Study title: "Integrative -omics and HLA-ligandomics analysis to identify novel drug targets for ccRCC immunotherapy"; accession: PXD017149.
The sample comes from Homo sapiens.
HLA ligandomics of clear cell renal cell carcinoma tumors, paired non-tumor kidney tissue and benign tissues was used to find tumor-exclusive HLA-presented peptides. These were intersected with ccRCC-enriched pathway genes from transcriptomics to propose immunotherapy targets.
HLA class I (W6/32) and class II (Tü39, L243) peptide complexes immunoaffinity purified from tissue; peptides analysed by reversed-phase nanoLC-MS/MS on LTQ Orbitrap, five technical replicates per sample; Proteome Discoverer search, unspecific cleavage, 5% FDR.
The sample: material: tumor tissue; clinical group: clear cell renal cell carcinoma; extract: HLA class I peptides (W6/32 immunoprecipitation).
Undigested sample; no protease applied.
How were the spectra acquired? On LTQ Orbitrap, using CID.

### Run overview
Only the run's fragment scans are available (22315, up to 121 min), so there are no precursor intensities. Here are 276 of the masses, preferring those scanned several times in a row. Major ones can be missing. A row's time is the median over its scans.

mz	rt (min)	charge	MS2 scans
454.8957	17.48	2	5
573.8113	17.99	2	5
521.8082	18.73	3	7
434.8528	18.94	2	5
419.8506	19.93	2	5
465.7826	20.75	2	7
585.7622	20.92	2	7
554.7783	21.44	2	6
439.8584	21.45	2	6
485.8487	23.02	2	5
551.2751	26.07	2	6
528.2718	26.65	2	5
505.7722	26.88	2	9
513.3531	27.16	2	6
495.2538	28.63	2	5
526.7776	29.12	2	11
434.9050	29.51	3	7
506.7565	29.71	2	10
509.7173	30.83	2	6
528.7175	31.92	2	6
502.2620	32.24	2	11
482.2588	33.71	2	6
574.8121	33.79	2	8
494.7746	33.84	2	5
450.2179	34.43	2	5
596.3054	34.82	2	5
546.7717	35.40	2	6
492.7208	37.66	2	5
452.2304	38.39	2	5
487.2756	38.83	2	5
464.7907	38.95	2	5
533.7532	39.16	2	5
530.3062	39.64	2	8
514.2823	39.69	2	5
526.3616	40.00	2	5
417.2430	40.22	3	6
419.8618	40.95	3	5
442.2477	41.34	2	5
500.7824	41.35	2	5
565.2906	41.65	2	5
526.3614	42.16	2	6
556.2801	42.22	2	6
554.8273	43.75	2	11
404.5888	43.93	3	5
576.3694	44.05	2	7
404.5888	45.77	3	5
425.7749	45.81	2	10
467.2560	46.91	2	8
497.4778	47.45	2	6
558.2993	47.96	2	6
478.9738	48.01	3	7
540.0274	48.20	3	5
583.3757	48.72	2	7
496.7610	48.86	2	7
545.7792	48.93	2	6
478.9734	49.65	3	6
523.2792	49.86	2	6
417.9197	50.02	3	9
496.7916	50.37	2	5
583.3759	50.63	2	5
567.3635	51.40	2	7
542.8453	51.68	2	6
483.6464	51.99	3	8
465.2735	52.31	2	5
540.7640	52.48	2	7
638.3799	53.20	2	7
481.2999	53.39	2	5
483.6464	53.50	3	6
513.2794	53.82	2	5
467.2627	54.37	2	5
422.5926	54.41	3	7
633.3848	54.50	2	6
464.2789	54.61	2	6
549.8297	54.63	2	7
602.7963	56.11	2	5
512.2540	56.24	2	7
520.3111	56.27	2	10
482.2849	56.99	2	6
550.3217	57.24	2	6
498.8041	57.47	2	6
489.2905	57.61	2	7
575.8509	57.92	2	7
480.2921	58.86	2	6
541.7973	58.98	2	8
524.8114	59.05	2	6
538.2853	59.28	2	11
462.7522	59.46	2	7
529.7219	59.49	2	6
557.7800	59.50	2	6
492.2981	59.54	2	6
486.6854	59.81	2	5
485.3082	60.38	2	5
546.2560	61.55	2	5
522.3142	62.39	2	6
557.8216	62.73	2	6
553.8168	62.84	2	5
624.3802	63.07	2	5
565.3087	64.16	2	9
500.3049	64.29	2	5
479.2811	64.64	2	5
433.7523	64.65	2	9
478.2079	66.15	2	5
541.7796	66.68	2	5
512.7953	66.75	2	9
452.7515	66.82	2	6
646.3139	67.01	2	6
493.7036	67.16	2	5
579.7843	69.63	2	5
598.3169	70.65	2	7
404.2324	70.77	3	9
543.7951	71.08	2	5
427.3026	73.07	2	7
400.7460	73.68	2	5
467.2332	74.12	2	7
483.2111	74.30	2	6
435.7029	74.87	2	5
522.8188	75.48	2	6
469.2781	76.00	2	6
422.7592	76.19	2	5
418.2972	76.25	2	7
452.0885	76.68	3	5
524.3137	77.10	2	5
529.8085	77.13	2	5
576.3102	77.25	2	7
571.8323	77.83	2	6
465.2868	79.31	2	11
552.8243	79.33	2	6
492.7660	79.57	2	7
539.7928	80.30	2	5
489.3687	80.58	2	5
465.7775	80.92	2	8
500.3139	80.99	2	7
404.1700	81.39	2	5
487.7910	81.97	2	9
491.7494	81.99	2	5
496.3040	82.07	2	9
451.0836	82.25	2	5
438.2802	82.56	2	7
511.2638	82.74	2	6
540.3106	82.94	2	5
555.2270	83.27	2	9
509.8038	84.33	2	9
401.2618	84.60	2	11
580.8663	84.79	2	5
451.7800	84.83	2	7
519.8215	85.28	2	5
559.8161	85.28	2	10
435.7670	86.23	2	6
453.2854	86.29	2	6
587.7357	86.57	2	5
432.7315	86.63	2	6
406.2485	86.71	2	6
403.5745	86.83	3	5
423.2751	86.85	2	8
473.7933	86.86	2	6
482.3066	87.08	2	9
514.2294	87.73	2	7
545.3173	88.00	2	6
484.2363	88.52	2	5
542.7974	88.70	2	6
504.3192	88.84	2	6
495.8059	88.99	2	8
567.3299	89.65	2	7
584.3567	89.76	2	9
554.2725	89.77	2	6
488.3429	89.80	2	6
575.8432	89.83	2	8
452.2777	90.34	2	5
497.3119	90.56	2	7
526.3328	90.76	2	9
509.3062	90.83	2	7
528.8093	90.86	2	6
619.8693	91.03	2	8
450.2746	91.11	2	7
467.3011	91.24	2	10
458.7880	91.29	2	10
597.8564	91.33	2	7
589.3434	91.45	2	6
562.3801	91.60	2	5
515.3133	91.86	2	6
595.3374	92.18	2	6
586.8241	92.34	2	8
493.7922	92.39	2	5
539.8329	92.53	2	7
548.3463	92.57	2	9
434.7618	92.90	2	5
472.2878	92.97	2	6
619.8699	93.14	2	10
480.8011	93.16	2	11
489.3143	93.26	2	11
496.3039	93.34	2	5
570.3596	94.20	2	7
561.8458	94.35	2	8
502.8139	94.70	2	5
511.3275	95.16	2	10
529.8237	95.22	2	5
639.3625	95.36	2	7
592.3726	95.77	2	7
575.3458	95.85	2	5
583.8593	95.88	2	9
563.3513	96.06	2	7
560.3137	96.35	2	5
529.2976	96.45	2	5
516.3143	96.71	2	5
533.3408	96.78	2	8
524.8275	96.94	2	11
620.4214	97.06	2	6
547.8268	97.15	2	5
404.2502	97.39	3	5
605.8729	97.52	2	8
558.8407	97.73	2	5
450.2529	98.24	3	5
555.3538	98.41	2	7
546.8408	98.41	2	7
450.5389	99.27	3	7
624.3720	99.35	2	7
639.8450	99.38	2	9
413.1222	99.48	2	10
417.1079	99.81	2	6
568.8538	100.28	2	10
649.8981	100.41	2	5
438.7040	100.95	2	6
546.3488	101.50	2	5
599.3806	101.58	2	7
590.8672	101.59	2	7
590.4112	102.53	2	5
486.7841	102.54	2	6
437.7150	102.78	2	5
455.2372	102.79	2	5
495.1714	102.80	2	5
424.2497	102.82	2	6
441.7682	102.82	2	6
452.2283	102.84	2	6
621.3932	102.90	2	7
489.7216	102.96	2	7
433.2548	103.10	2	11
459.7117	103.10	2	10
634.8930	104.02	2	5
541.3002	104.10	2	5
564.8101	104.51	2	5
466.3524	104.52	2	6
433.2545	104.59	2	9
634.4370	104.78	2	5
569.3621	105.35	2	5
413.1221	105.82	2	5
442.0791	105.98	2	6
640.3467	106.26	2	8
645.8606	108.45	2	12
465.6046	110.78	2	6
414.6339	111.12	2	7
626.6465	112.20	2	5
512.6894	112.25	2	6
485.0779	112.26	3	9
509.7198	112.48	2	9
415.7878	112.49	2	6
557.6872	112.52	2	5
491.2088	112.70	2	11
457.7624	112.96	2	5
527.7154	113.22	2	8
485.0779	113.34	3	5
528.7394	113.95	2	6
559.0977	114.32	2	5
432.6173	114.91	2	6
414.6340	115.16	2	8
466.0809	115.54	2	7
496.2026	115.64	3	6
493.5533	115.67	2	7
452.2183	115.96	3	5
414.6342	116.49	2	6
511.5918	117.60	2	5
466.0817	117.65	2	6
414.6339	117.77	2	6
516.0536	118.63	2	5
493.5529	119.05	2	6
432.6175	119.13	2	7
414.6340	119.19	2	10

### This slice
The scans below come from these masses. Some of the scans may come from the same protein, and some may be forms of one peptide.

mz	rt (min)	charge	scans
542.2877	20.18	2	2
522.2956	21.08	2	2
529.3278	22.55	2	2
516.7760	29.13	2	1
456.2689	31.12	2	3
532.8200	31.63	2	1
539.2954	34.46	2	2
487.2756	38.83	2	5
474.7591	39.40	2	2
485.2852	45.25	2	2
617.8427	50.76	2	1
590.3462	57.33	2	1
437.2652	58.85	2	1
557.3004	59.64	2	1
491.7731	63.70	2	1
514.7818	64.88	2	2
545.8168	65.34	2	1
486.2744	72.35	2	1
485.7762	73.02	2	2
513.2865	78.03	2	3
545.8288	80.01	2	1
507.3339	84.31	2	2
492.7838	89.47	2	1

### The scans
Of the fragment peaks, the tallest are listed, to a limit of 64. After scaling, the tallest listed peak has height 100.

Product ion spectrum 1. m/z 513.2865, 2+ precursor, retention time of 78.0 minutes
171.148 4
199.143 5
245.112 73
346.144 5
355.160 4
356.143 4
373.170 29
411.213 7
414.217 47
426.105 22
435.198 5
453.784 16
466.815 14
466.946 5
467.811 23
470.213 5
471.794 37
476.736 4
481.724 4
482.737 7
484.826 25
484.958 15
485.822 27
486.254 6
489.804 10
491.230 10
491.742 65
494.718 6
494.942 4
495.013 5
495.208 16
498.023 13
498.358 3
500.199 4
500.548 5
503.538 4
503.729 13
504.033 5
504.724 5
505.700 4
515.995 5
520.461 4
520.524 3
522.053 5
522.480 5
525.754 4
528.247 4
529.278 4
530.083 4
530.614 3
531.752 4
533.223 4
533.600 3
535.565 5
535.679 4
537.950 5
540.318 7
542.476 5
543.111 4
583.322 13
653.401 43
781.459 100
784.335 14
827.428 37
Assignments: y2 (245.112), y3 (373.170), y4 (486.254), y7 (827.428), b2 (199.143), b5 (540.318), b6 (653.401), b7 (781.459), y3-H2O (355.160), y3-NH3 (356.143), a2 (171.148), internal PPFLQ (583.322)
Top hit: VVPPFLQPE, probability 85%

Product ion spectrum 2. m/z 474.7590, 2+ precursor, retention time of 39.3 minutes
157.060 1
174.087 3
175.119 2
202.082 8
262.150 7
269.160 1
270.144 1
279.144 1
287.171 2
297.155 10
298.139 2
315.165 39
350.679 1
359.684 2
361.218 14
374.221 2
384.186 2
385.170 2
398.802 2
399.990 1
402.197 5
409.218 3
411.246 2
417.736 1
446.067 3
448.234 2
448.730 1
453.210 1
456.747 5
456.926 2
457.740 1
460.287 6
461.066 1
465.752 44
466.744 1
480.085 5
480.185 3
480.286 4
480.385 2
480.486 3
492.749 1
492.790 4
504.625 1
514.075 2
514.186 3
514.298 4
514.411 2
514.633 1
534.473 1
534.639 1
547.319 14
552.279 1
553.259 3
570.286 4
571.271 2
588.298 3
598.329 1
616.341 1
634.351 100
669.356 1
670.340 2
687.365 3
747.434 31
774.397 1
Assignments: y1 (175.119), y2 (262.150), y3 (361.218), y4 (460.287), y5 (547.319), y6 (634.351), y7 (747.434), y7^2 (374.221), y8^2 (417.736), b2 (202.082), b3 (315.165), b4 (402.197), b6 (588.298), b7 (687.365), b8 (774.397), y6-H2O (616.341), b3-H2O (297.155), b3-NH3 (298.139), b4-H2O (384.186), b4-NH3 (385.170), b6-H2O (570.286), b6-NH3 (571.271), b7-H2O (669.356), b7-NH3 (670.340), a2 (174.087), a3 (287.171), prec-H2O^2 (465.752)
Top hit: NSISSVVSR, probability 99%

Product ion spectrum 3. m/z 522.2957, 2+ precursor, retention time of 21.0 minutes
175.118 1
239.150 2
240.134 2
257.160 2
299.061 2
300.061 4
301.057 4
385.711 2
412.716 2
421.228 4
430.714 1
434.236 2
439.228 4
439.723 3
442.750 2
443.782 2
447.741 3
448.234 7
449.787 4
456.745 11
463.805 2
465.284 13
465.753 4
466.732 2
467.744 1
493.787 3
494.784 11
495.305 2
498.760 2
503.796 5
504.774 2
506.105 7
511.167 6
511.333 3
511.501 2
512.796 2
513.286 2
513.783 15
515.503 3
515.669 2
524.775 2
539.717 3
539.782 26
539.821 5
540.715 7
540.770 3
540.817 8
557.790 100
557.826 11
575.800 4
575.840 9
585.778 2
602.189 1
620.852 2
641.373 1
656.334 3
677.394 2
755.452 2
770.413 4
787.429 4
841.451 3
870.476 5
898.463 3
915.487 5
Assignments: y7 (787.429), y8 (915.487), b2 (257.160), b5 (641.373), b6 (770.413), b6^2 (385.711), b7 (841.451), b7^2 (421.228), b8^2 (456.745), y8-NH3 (898.463), b2-H2O (239.150), b2-NH3 (240.134), b4-H2O (495.305), b7-NH3^2 (412.716), b8-H2O^2 (447.741), b8-NH3^2 (448.234), prec-H2O^2 (513.286), prec-NH3^2 (513.783)
Top hit: KQKQQEAAL, probability 99%

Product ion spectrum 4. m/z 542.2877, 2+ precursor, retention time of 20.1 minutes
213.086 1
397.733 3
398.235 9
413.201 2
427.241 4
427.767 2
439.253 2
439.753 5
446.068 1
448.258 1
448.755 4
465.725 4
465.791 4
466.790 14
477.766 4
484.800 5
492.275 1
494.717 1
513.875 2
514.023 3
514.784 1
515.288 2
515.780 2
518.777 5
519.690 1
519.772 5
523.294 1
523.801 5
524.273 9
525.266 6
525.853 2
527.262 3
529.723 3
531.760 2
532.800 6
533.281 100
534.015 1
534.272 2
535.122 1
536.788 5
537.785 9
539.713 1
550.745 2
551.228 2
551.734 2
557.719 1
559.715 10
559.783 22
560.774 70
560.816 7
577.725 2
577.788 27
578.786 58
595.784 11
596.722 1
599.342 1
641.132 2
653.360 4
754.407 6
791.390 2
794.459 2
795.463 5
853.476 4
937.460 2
Assignments: y4 (525.266), y5 (653.360), y6 (754.407), y7 (853.476), y7^2 (427.241), y8^2 (477.766), b8 (937.460), b2-H2O (213.086), b4-H2O (413.201), b7-H2O (791.390), prec-H2O^2 (533.281)
Top hit: ETVTKSYQK, probability 99%

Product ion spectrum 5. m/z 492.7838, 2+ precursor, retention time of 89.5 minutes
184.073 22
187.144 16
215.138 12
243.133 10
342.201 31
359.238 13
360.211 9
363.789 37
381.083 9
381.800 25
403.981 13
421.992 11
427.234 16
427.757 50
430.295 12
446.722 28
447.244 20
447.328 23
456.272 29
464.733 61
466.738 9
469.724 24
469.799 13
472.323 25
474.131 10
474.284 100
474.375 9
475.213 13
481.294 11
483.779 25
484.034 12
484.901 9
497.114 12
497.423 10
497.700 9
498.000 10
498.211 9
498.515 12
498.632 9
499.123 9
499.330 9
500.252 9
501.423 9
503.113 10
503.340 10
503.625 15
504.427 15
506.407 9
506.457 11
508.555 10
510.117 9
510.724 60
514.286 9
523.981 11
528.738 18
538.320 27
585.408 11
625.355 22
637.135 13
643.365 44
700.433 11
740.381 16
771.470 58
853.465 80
Assignments: y3 (360.211), y4 (447.244), y6 (643.365), b2 (243.133), b3 (342.201), b5 (538.320), b6 (625.355), b7 (740.381), b8 (853.465), a2 (215.138), prec-H2O^2 (483.779)
Top hit: LEVPVSDLL, probability 99%

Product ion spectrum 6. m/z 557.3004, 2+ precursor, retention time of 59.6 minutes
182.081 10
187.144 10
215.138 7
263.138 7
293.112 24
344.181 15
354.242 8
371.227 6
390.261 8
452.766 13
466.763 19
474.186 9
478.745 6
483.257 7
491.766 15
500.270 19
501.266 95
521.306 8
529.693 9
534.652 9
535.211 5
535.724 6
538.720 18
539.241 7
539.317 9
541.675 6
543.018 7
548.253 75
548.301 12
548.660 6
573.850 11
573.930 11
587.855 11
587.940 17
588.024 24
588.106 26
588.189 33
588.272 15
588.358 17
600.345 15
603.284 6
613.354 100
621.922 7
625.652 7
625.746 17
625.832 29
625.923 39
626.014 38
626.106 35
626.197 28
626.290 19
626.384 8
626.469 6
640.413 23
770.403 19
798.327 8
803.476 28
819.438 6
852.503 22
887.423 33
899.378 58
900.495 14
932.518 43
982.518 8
Assignments: y1 (182.081), y3 (474.186), y7 (887.423), b6 (640.413), b7 (803.476), b8 (932.518), b8^2 (466.763), y2-H2O (293.112)
Top hit: LLGRSIYEY, probability 98%
Probably co-isolated: KEIELPSGQL (2+, m/z 557.31): b3 (371.227), b4 (500.270), y5 (501.266), b5 (613.354), b9 (982.518)

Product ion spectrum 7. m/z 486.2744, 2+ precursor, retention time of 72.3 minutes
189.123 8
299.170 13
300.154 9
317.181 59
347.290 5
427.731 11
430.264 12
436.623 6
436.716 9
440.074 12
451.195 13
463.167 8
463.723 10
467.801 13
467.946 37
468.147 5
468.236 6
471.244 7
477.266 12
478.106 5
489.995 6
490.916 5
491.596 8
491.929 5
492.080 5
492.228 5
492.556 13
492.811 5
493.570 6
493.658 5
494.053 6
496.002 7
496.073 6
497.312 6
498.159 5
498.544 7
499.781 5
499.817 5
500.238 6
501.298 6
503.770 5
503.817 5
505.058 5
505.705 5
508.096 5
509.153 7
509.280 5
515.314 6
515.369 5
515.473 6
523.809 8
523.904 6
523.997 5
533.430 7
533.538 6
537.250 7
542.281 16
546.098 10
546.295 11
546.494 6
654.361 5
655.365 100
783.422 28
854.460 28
Assignments: y2 (189.123), y3 (317.181), y4 (430.264), y5 (501.298), b4 (471.244), b5 (542.281), b6 (655.365), b7 (783.422), b8 (854.460), y3-H2O (299.170), y3-NH3 (300.154), prec-H2O^2 (477.266)
Top hit: LLDEAIQAV, probability 99%

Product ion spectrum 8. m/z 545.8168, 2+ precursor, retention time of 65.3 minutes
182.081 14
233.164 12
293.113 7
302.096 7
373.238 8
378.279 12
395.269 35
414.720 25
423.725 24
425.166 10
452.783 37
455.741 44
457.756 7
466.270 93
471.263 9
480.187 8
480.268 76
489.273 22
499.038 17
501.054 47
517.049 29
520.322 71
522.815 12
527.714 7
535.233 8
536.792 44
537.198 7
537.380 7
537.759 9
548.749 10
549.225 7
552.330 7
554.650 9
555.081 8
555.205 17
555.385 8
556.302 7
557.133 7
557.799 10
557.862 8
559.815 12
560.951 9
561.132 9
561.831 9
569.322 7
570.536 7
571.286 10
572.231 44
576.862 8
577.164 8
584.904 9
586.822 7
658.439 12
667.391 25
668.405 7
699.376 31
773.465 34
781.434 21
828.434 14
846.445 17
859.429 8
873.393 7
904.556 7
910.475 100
Assignments: y6^2 (395.269), y7 (904.556), y7^2 (452.783), b3 (302.096), b5 (571.286), b6 (699.376), b7 (846.445), b7^2 (423.725), b8^2 (480.268), b7-H2O (828.434), b7-H2O^2 (414.720), b8-H2O^2 (471.263)
Top hit: GEDLRKFIL, probability 99%

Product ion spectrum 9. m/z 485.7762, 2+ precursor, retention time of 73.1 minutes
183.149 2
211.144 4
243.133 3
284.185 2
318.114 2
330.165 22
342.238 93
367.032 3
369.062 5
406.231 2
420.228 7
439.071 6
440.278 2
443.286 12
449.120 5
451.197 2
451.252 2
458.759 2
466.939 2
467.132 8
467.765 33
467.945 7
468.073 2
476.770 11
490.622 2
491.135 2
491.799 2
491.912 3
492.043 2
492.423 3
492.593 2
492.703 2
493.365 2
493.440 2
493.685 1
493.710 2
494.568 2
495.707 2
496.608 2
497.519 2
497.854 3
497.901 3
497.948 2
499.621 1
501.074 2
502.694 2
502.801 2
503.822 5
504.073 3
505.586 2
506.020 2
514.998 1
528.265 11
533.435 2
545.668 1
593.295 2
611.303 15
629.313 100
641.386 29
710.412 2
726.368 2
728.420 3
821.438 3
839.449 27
Assignments: y3 (342.238), y4 (443.286), y6 (641.386), y7 (728.420), b2 (243.133), b3 (330.165), b5 (528.265), b6 (629.313), b7 (726.368), b8 (839.449), y7-H2O (710.412), b6-H2O (611.303), b8-H2O (821.438), prec-H2O^2 (476.770), internal PL-CO (183.149), internal PL (211.144)
Top hit: LESPTTPLL, probability 99%

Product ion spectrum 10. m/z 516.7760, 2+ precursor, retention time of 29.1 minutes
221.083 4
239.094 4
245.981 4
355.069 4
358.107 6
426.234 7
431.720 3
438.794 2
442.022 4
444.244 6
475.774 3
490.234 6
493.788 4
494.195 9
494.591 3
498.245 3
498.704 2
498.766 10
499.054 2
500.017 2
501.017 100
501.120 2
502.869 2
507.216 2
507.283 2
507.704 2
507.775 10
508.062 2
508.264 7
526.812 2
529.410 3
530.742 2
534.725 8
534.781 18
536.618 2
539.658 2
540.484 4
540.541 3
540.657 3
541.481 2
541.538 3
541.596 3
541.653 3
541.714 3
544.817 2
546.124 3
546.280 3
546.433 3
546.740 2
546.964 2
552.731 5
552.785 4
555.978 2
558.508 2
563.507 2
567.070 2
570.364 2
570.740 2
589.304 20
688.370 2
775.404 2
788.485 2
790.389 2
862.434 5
Assignments: y4 (490.234), y5 (589.304), y6 (688.370), y7 (775.404), y8 (862.434), y8^2 (431.720), b5 (444.244), b5-H2O (426.234), prec-NH3^2 (508.264)
Top hit: AVSSVVNNSR, probability 99%

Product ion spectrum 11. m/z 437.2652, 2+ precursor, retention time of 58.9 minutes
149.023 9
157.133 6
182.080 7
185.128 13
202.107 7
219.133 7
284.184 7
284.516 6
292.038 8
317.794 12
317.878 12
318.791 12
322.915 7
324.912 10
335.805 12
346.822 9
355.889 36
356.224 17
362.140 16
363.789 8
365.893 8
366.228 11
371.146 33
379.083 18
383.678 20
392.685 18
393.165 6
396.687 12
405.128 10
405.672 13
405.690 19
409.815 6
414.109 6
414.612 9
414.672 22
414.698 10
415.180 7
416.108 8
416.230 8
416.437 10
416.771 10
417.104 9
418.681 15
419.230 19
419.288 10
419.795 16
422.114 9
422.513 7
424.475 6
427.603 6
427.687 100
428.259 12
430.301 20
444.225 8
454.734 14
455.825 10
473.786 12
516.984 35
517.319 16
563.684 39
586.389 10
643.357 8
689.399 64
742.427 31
Assignments: y4 (430.301), y6 (586.389), y7 (689.399), b2 (185.128), b5 (444.225), b7 (643.357), b8 (742.427), a2 (157.133), a5 (416.230), prec-H2O^2 (428.259)
Top hit: LACGVAKVL, probability 99%

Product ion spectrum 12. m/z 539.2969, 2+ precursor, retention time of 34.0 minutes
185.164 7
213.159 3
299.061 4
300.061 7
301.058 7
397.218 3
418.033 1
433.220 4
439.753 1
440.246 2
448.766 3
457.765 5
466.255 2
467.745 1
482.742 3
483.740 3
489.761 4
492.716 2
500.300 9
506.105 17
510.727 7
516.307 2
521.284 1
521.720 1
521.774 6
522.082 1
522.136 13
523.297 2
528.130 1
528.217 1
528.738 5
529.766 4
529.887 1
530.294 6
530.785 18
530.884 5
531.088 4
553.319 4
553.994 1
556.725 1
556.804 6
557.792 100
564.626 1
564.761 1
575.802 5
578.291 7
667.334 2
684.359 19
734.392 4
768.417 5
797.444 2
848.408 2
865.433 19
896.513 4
Assignments: y5 (578.291), y6 (734.392), y7 (865.433), y7^2 (433.220), y8^2 (489.761), b2 (213.159), b4 (500.300), b7 (768.417), b8 (896.513), y7-NH3 (848.408), b8-H2O^2 (439.753), b8-NH3^2 (440.246), a2 (185.164), prec-H2O^2 (530.294), prec-NH3^2 (530.785), internal PGNK (397.218)
Top hit: VIMRPGNKY, probability 99%

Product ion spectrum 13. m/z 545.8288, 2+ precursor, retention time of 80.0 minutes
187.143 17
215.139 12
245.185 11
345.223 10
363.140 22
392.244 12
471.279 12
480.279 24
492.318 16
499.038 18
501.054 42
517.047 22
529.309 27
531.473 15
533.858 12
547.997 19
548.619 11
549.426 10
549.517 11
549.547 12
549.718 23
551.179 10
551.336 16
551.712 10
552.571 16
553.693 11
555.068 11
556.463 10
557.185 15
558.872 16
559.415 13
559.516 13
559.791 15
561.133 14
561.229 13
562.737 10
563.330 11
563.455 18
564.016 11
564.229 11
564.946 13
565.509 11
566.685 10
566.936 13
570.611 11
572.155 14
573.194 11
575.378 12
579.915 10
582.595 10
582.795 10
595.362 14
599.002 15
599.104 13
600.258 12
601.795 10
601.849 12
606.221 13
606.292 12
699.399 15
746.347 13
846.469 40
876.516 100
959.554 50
Assignments: y2 (245.185), y7 (876.516), b2 (215.139), b6 (699.399), b7 (846.469), b8 (959.554), b8^2 (480.279), b8-H2O^2 (471.279), a2 (187.143)
Top hit: TLNEKLFLL, probability 98%

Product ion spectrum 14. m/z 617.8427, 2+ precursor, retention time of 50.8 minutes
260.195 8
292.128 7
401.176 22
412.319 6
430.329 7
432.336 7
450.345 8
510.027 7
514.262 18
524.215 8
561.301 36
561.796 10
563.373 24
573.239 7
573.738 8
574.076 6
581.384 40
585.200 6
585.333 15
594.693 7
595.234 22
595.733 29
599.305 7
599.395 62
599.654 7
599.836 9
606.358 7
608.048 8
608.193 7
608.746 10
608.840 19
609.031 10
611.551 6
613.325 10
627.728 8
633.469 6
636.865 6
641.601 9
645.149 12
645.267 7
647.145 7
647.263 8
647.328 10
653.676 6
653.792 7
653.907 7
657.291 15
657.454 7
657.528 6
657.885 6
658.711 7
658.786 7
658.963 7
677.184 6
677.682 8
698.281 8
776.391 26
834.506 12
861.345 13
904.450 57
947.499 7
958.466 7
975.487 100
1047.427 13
Assignments: y2 (260.195), y7 (834.506), b3 (401.176), b4 (514.262), b5 (613.325), b6 (776.391), b7 (904.450), b8 (975.487), b8-NH3 (958.466), a5 (585.333), prec-H2O^2 (608.840)
Top hit: REDLVYQAKL, probability 99%

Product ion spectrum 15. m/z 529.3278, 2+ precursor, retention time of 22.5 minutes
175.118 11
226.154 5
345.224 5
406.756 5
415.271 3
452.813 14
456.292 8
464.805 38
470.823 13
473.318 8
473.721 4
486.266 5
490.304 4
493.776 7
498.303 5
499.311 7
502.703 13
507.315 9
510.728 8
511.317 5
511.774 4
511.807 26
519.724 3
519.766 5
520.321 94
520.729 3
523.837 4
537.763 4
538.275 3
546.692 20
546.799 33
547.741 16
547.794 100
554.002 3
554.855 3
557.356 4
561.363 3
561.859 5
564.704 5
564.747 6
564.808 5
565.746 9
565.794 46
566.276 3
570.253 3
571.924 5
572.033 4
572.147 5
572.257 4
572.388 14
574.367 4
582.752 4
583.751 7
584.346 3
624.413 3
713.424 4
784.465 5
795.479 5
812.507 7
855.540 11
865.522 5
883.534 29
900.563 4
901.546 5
Assignments: y1 (175.118), y3 (345.224), y4 (473.318), y5 (572.388), y7^2 (415.271), y8^2 (464.805), b4 (486.266), b6 (713.424), b7 (784.465), b8 (883.534), y4-NH3 (456.292), y7-NH3 (812.507), y7-NH3^2 (406.756), b8-H2O (865.522), a8 (855.540), prec-H2O^2 (520.321)
Top hit: EVTRVKAVR, probability 99%

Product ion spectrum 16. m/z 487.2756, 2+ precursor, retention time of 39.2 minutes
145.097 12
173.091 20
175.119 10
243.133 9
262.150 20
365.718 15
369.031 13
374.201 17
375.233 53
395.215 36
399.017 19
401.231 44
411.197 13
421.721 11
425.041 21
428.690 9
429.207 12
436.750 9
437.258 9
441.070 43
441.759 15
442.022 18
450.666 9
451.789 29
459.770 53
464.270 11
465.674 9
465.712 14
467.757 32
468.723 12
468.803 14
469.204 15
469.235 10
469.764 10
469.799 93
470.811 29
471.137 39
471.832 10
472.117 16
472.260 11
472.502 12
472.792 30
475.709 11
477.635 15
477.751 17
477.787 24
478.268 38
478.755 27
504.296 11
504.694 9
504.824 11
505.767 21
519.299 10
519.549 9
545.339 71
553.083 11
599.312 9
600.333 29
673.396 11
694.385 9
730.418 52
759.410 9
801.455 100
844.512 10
Assignments: y1 (175.119), y2 (262.150), y3 (375.233), y5 (545.339), y6 (673.396), y7 (730.418), y8 (801.455), y8^2 (401.231), y9^2 (436.750), b2 (173.091), b5 (429.207), b7 (599.312), b5-H2O (411.197), b6-NH3 (469.204), b8-H2O (694.385), a2 (145.097), prec-H2O^2 (478.268), prec-NH3^2 (478.755)
Top hit: TAAGQGILSR, probability 99%

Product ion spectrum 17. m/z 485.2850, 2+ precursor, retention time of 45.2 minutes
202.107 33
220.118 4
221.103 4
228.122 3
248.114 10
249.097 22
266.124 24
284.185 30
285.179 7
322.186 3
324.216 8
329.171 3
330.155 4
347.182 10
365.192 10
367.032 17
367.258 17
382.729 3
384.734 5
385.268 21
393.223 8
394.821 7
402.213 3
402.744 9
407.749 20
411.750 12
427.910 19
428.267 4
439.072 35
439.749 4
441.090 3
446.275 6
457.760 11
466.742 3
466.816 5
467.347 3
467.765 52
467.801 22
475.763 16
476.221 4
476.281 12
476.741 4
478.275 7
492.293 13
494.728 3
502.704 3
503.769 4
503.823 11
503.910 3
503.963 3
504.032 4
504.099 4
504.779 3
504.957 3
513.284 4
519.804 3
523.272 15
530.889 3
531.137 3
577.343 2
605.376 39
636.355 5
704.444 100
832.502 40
Assignments: y2 (322.186), y3 (393.223), y4 (492.293), y5 (605.376), y6 (704.444), y7 (832.502), b2 (266.124), b3 (365.192), b4 (478.275), b5 (577.343), b7^2 (402.744), b2-H2O (248.114), b2-NH3 (249.097), b3-H2O (347.182), prec-H2O^2 (476.281)
Top hit: HQVIVARF, probability 99%

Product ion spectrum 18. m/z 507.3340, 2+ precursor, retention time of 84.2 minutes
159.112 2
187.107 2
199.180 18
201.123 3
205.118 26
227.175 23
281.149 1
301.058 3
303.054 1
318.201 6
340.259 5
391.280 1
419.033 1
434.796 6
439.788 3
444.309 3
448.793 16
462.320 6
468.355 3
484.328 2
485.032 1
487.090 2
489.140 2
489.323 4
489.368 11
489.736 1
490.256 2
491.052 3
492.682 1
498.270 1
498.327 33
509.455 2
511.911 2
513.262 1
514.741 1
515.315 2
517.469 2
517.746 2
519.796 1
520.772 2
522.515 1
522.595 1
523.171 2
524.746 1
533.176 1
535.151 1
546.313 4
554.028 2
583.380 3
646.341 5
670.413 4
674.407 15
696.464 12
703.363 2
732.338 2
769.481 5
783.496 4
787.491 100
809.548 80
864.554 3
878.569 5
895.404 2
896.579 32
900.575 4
Assignments: y2 (205.118), y3 (318.201), y5 (546.313), y6 (674.407), y7 (787.491), y8 (900.575), b2 (227.175), b3 (340.259), b4 (468.355), b5 (583.380), b6 (696.464), b7 (809.548), b8 (896.579), b8^2 (448.793), y2-H2O (187.107), y7-H2O (769.481), b8-H2O (878.569), b8-H2O^2 (439.788), a2 (199.180), prec-H2O^2 (498.327), internal LS (201.123)
Top hit: ILLKDILSV, probability 99%

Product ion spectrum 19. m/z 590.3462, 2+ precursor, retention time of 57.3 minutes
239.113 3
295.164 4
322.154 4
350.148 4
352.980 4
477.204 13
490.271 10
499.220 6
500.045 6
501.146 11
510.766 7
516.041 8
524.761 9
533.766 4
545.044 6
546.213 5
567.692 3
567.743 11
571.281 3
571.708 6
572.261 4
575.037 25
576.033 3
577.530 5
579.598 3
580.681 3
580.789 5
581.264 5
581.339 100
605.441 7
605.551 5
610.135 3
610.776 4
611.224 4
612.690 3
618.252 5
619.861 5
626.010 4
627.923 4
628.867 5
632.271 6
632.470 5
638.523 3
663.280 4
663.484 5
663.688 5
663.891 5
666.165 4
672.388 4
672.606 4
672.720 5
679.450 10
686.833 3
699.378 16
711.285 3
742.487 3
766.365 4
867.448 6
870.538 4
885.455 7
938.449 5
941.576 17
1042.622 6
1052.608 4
Assignments: y7 (870.538), y8 (941.576), y9 (1042.622), b2 (239.113), prec-H2O^2 (581.339)
Top hit: HTAQIEIVRL, probability 90%

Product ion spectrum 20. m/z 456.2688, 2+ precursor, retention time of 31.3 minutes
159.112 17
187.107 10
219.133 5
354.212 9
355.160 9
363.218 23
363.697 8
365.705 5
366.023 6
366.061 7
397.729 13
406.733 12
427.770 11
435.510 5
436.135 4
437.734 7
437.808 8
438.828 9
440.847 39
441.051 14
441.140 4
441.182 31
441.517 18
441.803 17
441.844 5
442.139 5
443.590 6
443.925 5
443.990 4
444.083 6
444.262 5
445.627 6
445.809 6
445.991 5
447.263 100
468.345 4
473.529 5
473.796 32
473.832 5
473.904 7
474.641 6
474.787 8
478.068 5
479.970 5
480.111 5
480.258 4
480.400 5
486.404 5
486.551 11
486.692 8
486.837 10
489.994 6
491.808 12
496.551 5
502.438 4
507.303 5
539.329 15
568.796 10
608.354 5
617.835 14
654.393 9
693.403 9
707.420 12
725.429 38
Assignments: none
Top hit: unknown

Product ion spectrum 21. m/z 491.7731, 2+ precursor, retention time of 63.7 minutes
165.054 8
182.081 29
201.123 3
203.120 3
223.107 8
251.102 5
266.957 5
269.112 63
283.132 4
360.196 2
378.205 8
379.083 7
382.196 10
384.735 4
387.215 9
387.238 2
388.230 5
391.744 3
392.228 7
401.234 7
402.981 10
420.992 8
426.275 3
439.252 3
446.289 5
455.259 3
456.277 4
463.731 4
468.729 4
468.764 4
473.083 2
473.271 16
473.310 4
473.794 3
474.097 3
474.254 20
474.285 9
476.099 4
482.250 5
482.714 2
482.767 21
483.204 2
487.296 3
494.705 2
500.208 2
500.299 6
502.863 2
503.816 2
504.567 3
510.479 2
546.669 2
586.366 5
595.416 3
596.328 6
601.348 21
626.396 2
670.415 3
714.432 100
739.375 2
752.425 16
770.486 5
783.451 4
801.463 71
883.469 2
Assignments: y1 (182.081), y2 (269.112), y3 (382.196), y5 (596.328), y6 (752.425), y7 (883.469), b3 (387.215), b4 (500.299), b5 (601.348), b6 (714.432), b7 (801.463), b7^2 (401.234), y2-H2O (251.102), b7-H2O (783.451), b7-H2O^2 (392.228), a2 (203.120), prec-H2O^2 (482.767), internal IS (201.123)
Top hit: VMRLTISY, probability 99%

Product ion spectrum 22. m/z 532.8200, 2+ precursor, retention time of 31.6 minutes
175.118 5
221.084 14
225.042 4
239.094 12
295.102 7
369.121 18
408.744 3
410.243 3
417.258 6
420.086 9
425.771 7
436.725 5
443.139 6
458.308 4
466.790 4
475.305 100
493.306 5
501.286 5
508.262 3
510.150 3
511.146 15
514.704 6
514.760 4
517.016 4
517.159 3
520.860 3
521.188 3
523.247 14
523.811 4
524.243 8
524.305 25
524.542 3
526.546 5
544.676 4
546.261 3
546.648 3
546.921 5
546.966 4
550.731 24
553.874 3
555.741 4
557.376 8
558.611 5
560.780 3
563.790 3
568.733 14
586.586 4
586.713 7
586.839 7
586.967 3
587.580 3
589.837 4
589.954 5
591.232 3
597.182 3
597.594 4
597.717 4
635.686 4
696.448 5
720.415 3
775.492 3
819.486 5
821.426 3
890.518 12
Assignments: y1 (175.118), y4 (458.308), y5 (557.376), y7^2 (425.771), y8^2 (475.305), b4 (508.262), b6 (720.415), b7 (819.486), b7^2 (410.243), b8 (890.518), y6-NH3 (696.448), y7-NH3^2 (417.258), y8-NH3^2 (466.790), prec-H2O^2 (523.811), prec-NH3^2 (524.305)
Top hit: DVHRVLVAR, probability 99%

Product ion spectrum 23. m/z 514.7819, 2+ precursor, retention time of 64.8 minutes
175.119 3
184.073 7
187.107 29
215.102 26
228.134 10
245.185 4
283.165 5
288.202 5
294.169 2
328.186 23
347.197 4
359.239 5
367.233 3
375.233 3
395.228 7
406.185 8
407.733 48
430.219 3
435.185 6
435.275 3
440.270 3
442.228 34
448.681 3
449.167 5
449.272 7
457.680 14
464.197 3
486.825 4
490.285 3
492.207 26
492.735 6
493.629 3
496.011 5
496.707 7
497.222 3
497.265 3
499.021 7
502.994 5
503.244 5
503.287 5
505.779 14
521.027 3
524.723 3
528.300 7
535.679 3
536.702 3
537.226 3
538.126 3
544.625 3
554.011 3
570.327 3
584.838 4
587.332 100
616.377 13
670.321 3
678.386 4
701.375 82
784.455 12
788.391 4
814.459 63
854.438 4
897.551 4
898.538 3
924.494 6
Assignments: y1 (175.119), y2 (288.202), y3 (359.239), y4 (490.285), y5 (587.332), y5^2 (294.169), y6 (701.375), y7 (814.459), y7^2 (407.733), b2 (215.102), b3 (328.186), b4 (442.228), b6 (670.321), b8 (854.438), a2 (187.107), prec-H2O^2 (505.779), internal IN (228.134)
Top hit: DVINPMALR, probability 99%

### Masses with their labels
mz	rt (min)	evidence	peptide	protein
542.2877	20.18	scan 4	ETVTKSYQK	CALD1
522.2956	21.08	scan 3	KQKQQEAAL	CALD1
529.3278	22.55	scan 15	EVTRVKAVR	TXNIP
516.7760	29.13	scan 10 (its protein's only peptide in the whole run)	AVSSVVNNSR	HMCES (rests on one peptide)
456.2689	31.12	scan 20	not assigned	-
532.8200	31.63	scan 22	DVHRVLVAR	ATM
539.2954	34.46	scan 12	VIMRPGNKY	TXNIP
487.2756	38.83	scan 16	TAAGQGILSR	DST
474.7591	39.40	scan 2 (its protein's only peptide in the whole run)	NSISSVVSR	DAPK1 (rests on one peptide)
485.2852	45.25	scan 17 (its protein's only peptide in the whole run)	HQVIVARF	CAPN2 (rests on one peptide)
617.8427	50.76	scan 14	REDLVYQAKL	YWHAE
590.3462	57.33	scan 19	HTAQIEIVRL	ITPR1
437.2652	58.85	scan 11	LACGVAKVL	TXNIP
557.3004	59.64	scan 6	LLGRSIYEY	HIF1A
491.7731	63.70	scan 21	VMRLTISY	HIF1A
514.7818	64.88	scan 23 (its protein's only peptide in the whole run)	DVINPMALR	SART1 (rests on one peptide)
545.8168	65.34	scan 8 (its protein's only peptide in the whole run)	GEDLRKFIL	HECA (rests on one peptide)
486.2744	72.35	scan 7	LLDEAIQAV	VPS35
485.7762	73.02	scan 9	LESPTTPLL	TXNIP
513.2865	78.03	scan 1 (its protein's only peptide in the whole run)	VVPPFLQPE	CSN2 of Bos taurus, a contaminant (rests on one peptide)
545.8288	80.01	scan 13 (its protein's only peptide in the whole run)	TLNEKLFLL	TRPC1 (rests on one peptide)
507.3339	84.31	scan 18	ILLKDILSV	ATM
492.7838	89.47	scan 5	LEVPVSDLL	LPCAT1

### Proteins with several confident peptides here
- Scans 3 and 4: 2 peptides of Caldesmon (CALD1, Q05682). These scans cover residues 166-174 and 555-563 of its 793 residues.
- Scans 6 and 21: 2 peptides of Hypoxia-inducible factor 1-alpha (HIF1A, Q16665). These scans cover residues 59-66 and 270-278 of its 826 residues.
- Scans 9, 11, 12 and 15: 4 peptides of Thioredoxin-interacting protein (TXNIP, Q9H3M7). These scans cover residues 37-45, 47-55, 89-97 and 344-352 of its 391 residues.
- Scans 18 and 22: 2 peptides of Serine-protein kinase ATM (ATM, Q13315). These scans cover residues 144-152 and 181-189 of its 3056 residues.